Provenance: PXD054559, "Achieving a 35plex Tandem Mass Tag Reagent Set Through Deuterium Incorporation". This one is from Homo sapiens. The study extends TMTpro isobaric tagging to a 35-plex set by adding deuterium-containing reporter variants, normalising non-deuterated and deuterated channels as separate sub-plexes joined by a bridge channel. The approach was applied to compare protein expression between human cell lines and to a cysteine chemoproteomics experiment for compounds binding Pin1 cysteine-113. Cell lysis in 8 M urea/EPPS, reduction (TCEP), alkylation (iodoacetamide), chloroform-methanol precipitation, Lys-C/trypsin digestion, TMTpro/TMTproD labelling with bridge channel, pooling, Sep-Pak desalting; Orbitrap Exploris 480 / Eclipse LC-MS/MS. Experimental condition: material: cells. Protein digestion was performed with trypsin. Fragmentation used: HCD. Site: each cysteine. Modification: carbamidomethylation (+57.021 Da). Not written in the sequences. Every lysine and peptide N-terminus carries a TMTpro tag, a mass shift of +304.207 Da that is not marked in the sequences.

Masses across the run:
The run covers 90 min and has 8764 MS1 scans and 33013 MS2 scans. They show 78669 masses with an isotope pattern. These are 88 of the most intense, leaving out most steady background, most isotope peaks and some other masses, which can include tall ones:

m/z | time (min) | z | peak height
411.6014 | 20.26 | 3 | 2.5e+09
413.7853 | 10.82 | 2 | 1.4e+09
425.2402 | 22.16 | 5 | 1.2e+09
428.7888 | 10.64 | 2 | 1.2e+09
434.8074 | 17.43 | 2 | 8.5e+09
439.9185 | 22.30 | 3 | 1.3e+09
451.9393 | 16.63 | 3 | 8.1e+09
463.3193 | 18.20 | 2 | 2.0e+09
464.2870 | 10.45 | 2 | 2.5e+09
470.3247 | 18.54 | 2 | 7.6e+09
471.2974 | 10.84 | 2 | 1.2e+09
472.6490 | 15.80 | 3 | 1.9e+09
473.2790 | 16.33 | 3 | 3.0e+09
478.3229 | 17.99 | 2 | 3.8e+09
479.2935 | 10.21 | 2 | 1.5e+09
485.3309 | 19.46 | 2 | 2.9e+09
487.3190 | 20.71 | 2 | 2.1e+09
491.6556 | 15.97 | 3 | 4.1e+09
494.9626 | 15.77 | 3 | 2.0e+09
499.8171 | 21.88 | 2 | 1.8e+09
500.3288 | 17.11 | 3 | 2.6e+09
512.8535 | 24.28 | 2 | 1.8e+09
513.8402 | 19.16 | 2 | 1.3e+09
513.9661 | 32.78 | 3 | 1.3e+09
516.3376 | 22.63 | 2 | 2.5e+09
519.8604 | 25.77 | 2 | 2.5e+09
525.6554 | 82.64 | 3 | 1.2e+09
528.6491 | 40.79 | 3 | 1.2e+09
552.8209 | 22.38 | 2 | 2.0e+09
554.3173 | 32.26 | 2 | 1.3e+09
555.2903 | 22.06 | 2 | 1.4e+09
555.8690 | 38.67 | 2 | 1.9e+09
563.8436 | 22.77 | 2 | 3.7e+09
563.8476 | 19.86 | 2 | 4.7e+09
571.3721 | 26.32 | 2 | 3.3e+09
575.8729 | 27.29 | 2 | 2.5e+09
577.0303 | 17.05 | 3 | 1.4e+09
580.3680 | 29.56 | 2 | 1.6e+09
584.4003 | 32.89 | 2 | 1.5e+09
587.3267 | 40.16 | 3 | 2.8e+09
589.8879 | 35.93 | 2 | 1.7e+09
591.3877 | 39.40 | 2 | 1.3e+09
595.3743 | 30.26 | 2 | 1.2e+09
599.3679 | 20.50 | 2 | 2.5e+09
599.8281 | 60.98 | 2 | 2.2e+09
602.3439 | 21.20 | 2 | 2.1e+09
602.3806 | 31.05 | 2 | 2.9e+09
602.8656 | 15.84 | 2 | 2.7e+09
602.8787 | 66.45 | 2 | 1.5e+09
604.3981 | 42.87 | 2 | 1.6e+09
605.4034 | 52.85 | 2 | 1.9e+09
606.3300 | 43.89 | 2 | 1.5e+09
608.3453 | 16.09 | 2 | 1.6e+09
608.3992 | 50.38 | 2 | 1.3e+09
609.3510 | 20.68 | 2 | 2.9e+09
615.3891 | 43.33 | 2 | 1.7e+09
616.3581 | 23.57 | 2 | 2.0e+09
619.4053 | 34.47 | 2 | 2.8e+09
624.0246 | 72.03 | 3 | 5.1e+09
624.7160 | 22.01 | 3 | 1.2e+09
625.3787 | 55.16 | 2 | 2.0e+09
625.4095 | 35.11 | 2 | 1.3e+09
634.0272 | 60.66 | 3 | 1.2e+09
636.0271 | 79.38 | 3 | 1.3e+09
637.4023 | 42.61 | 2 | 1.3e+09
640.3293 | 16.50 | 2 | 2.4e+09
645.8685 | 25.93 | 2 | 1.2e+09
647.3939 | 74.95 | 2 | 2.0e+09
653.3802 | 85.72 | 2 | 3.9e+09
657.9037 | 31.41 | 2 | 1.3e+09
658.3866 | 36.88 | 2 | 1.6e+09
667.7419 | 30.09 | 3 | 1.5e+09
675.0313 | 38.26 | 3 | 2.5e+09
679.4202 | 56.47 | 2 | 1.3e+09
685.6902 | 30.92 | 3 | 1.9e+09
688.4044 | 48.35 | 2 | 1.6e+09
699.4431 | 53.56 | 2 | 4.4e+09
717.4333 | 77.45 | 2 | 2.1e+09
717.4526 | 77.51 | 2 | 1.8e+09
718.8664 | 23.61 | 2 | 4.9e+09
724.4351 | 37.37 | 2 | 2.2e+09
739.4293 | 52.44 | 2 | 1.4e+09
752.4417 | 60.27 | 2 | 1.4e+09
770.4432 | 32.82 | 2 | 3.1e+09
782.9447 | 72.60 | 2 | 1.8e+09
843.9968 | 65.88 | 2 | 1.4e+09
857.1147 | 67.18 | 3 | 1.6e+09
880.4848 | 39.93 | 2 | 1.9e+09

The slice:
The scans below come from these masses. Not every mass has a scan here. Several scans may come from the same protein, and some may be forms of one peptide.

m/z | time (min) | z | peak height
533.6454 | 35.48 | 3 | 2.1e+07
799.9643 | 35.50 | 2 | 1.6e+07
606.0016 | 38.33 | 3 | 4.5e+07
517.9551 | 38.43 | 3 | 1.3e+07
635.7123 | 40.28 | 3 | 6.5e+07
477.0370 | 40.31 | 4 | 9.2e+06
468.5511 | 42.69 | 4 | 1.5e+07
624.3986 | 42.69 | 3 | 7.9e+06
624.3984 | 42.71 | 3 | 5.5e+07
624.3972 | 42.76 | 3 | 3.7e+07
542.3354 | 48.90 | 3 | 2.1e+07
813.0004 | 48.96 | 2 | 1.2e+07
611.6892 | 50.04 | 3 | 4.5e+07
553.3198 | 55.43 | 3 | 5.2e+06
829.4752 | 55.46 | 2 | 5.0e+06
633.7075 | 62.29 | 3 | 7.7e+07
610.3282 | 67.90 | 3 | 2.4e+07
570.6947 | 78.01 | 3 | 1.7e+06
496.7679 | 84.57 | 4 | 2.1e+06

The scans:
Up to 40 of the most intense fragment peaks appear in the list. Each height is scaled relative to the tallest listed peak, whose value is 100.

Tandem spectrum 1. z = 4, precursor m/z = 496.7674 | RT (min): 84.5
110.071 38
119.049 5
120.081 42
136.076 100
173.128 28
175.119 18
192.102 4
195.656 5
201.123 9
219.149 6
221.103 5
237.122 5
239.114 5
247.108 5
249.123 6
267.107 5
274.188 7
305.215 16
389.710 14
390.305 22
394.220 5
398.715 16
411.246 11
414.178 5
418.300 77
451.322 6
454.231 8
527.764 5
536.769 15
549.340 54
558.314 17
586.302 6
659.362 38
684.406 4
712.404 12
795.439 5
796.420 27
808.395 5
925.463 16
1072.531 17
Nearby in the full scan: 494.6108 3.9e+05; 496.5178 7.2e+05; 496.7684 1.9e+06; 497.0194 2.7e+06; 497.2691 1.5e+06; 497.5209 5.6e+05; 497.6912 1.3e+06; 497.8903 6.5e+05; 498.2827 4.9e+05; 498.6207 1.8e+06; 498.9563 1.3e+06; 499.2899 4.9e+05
Candidate: IMYTVFEHTFHVR
Confidence: confident
Labelled peaks: 175.119 [y1], 274.188 [y2], 411.246 [y3], 558.314 [y4], 659.362 [y5], 796.420 [y6], 398.715 [y6 2+], 925.463 [y7], 1072.531 [y8], 536.769 [y8 2+], 586.302 [y9 2+], 418.300 [b1], 549.340 [b2], 712.404 [b3], 394.220 [y3-NH3], 389.710 [y6-H2O 2+], 454.231 [y7-H2O 2+], 527.764 [y8-H2O 2+], 795.439 [b4-H2O], 390.305 [a1], 684.406 [a3], 173.128 [int TV-CO], 201.123 [int TV], 221.103 [int HT-H2O], 239.114 [int HT], 249.123 [int TF], 267.107 [int EH], 414.178 [int FEH], 110.071 [imm(H)], 120.081 [imm(F)], 136.076 [imm(Y)], 305.215 [whole tag]

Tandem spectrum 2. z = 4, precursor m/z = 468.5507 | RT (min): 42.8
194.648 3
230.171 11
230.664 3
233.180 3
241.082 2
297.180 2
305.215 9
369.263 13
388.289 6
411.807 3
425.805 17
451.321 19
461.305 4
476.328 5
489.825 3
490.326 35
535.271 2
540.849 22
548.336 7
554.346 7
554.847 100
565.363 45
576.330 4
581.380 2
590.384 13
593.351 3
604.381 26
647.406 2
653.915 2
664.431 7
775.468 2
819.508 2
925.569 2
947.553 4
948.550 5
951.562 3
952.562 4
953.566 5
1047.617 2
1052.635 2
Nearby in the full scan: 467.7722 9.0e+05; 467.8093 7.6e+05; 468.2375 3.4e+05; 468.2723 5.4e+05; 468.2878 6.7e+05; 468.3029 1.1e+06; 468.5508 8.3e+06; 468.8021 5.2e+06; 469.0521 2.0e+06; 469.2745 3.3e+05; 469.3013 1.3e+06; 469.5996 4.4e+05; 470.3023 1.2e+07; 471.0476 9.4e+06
Candidate: KLEEVVNK
Confidence: confident
Labelled peaks: 451.321 [y1], 565.363 [y2], 664.431 [y3], 369.263 [b1 2+], 425.805 [b2 2+], 490.326 [b3 2+], 554.847 [b4 2+], 604.381 [b5 2+], 653.915 [b6 2+], 548.336 [y2-NH3], 647.406 [y3-NH3], 305.215 [whole tag]

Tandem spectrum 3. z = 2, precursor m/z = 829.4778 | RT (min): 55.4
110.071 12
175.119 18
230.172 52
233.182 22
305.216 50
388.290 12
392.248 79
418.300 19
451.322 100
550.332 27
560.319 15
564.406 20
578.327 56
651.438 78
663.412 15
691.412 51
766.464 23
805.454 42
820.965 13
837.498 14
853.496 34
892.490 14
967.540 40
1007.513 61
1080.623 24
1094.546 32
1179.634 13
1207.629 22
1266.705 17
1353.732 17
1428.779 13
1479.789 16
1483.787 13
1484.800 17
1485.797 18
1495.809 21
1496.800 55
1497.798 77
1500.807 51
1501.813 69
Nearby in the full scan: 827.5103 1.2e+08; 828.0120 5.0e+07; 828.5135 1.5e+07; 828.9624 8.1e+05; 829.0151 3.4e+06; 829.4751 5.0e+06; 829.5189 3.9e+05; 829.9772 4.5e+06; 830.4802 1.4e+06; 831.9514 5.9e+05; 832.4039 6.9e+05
Candidate: SWLNSDSLK
Confidence: confident
Labelled peaks: 451.322 [y1], 564.406 [y2], 651.438 [y3], 766.464 [y4], 853.496 [y5], 967.540 [y6], 1080.623 [y7], 1266.705 [y8], 392.248 [b1], 578.327 [b2], 691.412 [b3], 805.454 [b4], 892.490 [b5], 1007.513 [b6], 1094.546 [b7], 1207.629 [b8], 560.319 [b2-H2O], 550.332 [a2], 663.412 [a3], 1179.634 [a8], 820.965 [p-NH3 2+], 305.216 [whole tag]

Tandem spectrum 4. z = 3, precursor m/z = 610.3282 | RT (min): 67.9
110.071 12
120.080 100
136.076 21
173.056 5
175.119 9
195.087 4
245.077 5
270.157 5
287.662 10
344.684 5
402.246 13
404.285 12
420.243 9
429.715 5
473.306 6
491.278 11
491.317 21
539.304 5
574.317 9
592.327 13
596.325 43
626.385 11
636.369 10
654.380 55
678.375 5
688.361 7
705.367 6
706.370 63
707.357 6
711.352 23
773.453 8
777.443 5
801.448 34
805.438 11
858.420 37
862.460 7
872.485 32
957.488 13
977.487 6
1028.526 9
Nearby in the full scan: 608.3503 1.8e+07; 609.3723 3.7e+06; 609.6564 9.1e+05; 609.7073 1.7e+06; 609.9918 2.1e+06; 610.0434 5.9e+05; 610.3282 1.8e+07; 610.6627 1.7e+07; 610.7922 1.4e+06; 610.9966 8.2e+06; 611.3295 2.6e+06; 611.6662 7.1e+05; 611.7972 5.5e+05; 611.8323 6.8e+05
Candidate: VSYFAVFDGHGGIR
Confidence: confident
Labelled peaks: 175.119 [y1], 402.246 [y4], 539.304 [y5], 270.157 [y5 2+], 596.325 [y6], 711.352 [y7], 858.420 [y8], 429.715 [y8 2+], 957.488 [y9], 1028.526 [y10], 404.285 [b1], 491.317 [b2], 654.380 [b3], 801.448 [b4], 872.485 [b5], 473.306 [b2-H2O], 636.369 [b3-H2O], 705.367 [b10-H2O 2+], 626.385 [a3], 773.453 [a4], 173.056 [int DG], 195.087 [int GH], 110.071 [imm(H)], 120.080 [imm(F)], 136.076 [imm(Y)]

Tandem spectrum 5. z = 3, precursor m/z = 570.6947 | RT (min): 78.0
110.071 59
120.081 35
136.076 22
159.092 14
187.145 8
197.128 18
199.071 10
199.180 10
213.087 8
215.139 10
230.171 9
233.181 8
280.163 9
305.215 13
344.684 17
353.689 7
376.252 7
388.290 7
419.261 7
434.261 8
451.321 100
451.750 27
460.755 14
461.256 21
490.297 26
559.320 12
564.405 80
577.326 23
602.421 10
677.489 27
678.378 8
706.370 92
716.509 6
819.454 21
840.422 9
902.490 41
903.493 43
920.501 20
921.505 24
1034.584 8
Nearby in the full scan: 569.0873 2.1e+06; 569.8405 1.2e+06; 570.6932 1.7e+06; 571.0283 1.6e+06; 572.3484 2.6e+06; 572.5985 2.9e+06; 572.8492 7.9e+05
Candidate: GQSELTLLLK
Confidence: confident
Labelled peaks: 451.321 [y1], 564.405 [y2], 677.489 [y3], 490.297 [b2], 577.326 [b3], 706.370 [b4], 819.454 [b5], 920.501 [b6], 559.320 [b3-H2O], 902.490 [b6-H2O], 678.378 [a4], 187.145 [int LT-CO], 197.128 [int LT-H2O], 215.139 [int LT], 305.215 [whole tag], 903.493 [b6-H2O M+1]

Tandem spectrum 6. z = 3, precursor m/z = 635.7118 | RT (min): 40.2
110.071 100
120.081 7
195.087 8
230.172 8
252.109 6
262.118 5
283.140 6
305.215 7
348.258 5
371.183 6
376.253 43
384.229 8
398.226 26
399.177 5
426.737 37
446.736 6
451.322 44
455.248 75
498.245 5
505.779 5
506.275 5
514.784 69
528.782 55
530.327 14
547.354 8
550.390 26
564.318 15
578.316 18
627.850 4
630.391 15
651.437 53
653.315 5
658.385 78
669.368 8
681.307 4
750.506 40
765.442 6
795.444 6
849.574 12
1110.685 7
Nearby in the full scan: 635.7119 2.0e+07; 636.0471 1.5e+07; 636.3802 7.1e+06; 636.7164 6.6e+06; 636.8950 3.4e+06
Candidate: APGQHGGFVVTVK
Confidence: confident
Labelled peaks: 451.322 [y1], 550.390 [y2], 651.437 [y3], 750.506 [y4], 849.574 [y5], 1110.685 [y8], 765.442 [y12 2+], 376.253 [b1], 530.327 [b3], 658.385 [b4], 795.444 [b5], 398.226 [b5 2+], 426.737 [b6 2+], 455.248 [b7 2+], 528.782 [b8 2+], 578.316 [b9 2+], 627.850 [b10 2+], 446.736 [b7-NH3 2+], 669.368 [b11-H2O 2+], 348.258 [a1], 630.391 [a4], 195.087 [int HG], 252.109 [int HGG], 262.118 [int GGF], 283.140 [int PGQ], 399.177 [int HGGF], 110.071 [imm(H)], 120.081 [imm(F)], 305.215 [whole tag]

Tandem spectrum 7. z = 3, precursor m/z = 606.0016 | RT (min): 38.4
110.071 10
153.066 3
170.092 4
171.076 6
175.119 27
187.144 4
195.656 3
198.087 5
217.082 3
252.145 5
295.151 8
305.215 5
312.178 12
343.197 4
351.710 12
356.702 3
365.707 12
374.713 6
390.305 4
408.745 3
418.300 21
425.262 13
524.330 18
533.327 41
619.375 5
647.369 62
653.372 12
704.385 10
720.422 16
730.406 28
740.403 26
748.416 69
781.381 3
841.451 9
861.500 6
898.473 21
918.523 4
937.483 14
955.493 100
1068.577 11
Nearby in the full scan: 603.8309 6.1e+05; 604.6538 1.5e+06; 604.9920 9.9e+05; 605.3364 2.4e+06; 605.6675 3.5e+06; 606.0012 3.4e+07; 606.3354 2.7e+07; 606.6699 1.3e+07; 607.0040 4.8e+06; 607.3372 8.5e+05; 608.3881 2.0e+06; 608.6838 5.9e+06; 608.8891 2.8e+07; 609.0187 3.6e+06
Candidate: LDNTLGGTSEVIHR
Confidence: confident
Labelled peaks: 175.119 [y1], 312.178 [y2], 425.262 [y3], 524.330 [y4], 653.372 [y5], 740.403 [y6], 841.451 [y7], 898.473 [y8], 955.493 [y9], 1068.577 [y10], 418.300 [b1], 533.327 [b2], 647.369 [b3], 748.416 [b4], 861.500 [b5], 918.523 [b6], 295.151 [y2-NH3], 937.483 [y9-H2O], 730.406 [b4-H2O], 390.305 [a1], 619.375 [a3], 720.422 [a4], 217.082 [int SE], 110.071 [imm(H)], 305.215 [whole tag]

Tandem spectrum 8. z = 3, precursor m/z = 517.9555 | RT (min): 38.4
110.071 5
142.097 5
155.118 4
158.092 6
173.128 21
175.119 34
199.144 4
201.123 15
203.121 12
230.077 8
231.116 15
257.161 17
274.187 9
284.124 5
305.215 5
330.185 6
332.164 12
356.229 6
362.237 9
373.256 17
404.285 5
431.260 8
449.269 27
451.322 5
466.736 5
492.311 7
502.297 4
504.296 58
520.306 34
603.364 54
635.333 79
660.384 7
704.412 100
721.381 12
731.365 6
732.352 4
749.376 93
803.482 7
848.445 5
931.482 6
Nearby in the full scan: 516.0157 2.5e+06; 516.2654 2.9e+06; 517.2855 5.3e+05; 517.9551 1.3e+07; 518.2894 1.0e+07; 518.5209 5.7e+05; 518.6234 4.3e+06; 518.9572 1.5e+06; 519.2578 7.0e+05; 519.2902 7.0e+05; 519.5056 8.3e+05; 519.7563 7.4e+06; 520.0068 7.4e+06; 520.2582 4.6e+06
Candidate: GSADNVTVMVVR
Confidence: confident
Labelled peaks: 175.119 [y1], 274.187 [y2], 373.256 [y3], 504.296 [y4], 603.364 [y5], 704.412 [y6], 803.482 [y7], 362.237 [b1], 449.269 [b2], 520.306 [b3], 635.333 [b4], 749.376 [b5], 848.445 [b6], 158.092 [y1-NH3], 257.161 [y2-NH3], 356.229 [y3-NH3], 431.260 [b2-H2O], 502.297 [b3-H2O], 731.365 [b5-H2O], 732.352 [b5-NH3], 931.482 [b7-H2O], 492.311 [a3], 721.381 [a5], 173.128 [int VT-CO], 199.144 [int VV], 201.123 [int VT], 203.121 [int VM-CO], 230.077 [int DN], 231.116 [int VM], 330.185 [int VMV], 332.164 [int TVM], 305.215 [whole tag]

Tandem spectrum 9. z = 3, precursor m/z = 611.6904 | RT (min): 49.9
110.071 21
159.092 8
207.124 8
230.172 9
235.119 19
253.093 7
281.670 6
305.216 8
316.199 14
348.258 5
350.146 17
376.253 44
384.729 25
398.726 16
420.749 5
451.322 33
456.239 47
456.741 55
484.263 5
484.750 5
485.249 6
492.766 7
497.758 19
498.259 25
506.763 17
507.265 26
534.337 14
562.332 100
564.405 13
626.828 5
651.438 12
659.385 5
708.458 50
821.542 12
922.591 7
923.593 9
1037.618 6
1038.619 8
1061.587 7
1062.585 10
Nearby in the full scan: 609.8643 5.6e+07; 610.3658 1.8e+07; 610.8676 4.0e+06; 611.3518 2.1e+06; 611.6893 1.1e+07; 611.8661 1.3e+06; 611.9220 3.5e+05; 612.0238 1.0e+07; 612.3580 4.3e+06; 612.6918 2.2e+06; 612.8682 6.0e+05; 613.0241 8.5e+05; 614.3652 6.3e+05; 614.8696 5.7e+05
Candidate: AWPHDTIGSLK
Confidence: confident
Labelled peaks: 451.322 [y1], 564.405 [y2], 651.438 [y3], 708.458 [y4], 821.542 [y5], 922.591 [y6], 1037.618 [y7], 376.253 [b1], 562.332 [b2], 659.385 [b3], 398.726 [b4 2+], 456.239 [b5 2+], 506.763 [b6 2+], 497.758 [b6-H2O 2+], 348.258 [a1], 534.337 [a2], 207.124 [int PH-CO], 235.119 [int PH], 253.093 [int HD], 350.146 [int PHD], 110.071 [imm(H)], 159.092 [imm(W)], 305.216 [whole tag], 456.741 [b5 2+ M+1]

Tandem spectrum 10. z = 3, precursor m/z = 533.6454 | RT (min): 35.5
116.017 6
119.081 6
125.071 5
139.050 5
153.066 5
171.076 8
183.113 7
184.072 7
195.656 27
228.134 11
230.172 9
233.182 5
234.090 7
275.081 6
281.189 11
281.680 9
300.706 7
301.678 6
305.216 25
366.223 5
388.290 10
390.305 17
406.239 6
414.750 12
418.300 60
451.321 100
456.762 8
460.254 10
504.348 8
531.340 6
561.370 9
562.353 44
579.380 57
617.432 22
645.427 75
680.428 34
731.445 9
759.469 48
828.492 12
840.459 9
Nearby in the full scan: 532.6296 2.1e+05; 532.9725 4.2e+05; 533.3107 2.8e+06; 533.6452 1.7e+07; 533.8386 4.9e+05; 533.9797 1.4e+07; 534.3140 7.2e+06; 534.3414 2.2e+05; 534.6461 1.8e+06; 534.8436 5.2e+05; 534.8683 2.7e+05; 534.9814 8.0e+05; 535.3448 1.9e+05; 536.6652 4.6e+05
Candidate: INLNCTQK
Confidence: confident
Labelled peaks: 451.321 [y1], 579.380 [y2], 680.428 [y3], 840.459 [y4], 418.300 [b1], 645.427 [b3], 759.469 [b4], 561.370 [y2-H2O], 562.353 [y2-NH3], 281.680 [y2-NH3 2+], 390.305 [a1], 504.348 [a2], 617.432 [a3], 228.134 [int NL], 275.081 [int NC], 305.216 [whole tag]

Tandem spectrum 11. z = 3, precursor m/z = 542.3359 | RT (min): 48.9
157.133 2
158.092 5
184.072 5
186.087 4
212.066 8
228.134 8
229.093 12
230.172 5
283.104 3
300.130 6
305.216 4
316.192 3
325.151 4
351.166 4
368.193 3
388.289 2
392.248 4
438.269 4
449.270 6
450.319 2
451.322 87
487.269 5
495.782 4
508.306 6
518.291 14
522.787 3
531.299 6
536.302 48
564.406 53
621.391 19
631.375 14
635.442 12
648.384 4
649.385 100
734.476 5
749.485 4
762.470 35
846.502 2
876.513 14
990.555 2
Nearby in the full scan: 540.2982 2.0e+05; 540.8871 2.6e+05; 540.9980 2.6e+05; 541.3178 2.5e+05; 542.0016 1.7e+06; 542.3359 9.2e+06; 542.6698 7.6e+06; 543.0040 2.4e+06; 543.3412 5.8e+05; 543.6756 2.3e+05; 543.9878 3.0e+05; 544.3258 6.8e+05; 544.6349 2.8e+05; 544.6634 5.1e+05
Candidate: SGSLLNNAIK
Confidence: confident
Labelled peaks: 451.322 [y1], 564.406 [y2], 635.442 [y3], 749.485 [y4], 392.248 [b1], 449.270 [b2], 536.302 [b3], 649.385 [b4], 762.470 [b5], 876.513 [b6], 990.555 [b7], 846.502 [y5-NH3], 518.291 [b3-H2O], 631.375 [b4-H2O], 508.306 [a3], 621.391 [a4], 734.476 [a5], 158.092 [int NA-CO], 186.087 [int NA], 228.134 [int LN], 229.093 [int NN], 300.130 [int NNA], 305.216 [whole tag]

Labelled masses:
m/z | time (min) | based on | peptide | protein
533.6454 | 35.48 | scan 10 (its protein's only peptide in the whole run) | INLNCTQK | NIF3L1 (rests on one peptide)
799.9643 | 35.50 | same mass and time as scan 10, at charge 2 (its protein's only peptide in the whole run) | INLNCTQK | NIF3L1 (rests on one peptide)
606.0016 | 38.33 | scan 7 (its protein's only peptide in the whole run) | LDNTLGGTSEVIHR | SIN3A (rests on one peptide)
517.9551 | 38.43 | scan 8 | GSADNVTVMVVR | ILKAP
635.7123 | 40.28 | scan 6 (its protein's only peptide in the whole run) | APGQHGGFVVTVK | HMG20B (rests on one peptide)
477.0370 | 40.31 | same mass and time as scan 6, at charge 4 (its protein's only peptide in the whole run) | APGQHGGFVVTVK | HMG20B (rests on one peptide)
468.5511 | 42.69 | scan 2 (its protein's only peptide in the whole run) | KLEEVVNK | ZC3H15 (rests on one peptide)
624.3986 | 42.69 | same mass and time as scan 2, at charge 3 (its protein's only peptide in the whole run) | KLEEVVNK | ZC3H15 (rests on one peptide)
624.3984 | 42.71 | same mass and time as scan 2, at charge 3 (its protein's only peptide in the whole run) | KLEEVVNK | ZC3H15 (rests on one peptide)
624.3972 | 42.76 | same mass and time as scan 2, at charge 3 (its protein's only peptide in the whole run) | KLEEVVNK | ZC3H15 (rests on one peptide)
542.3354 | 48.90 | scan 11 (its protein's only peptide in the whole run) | SGSLLNNAIK | A2M (or a close relative) (rests on one peptide)
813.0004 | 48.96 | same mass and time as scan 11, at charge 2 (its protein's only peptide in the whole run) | SGSLLNNAIK | A2M (or a close relative) (rests on one peptide)
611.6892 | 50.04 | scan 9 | AWPHDTIGSLK | TMUB1
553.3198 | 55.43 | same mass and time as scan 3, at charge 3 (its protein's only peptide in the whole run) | SWLNSDSLK | GLT8D1 (rests on one peptide)
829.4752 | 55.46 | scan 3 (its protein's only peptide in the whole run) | SWLNSDSLK | GLT8D1 (rests on one peptide)
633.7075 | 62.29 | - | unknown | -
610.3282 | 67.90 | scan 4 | VSYFAVFDGHGGIR | ILKAP
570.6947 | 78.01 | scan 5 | GQSELTLLLK | BZW1
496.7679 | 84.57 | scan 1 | IMYTVFEHTFHVR | GARS1

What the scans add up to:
- Scans 4 and 8: 2 peptides of Integrin-linked kinase-associated serine/threonine phosphatase 2C (ILKAP, Q9H0C8). These scans cover residues 145-158 and 378-389 of its 392 residues.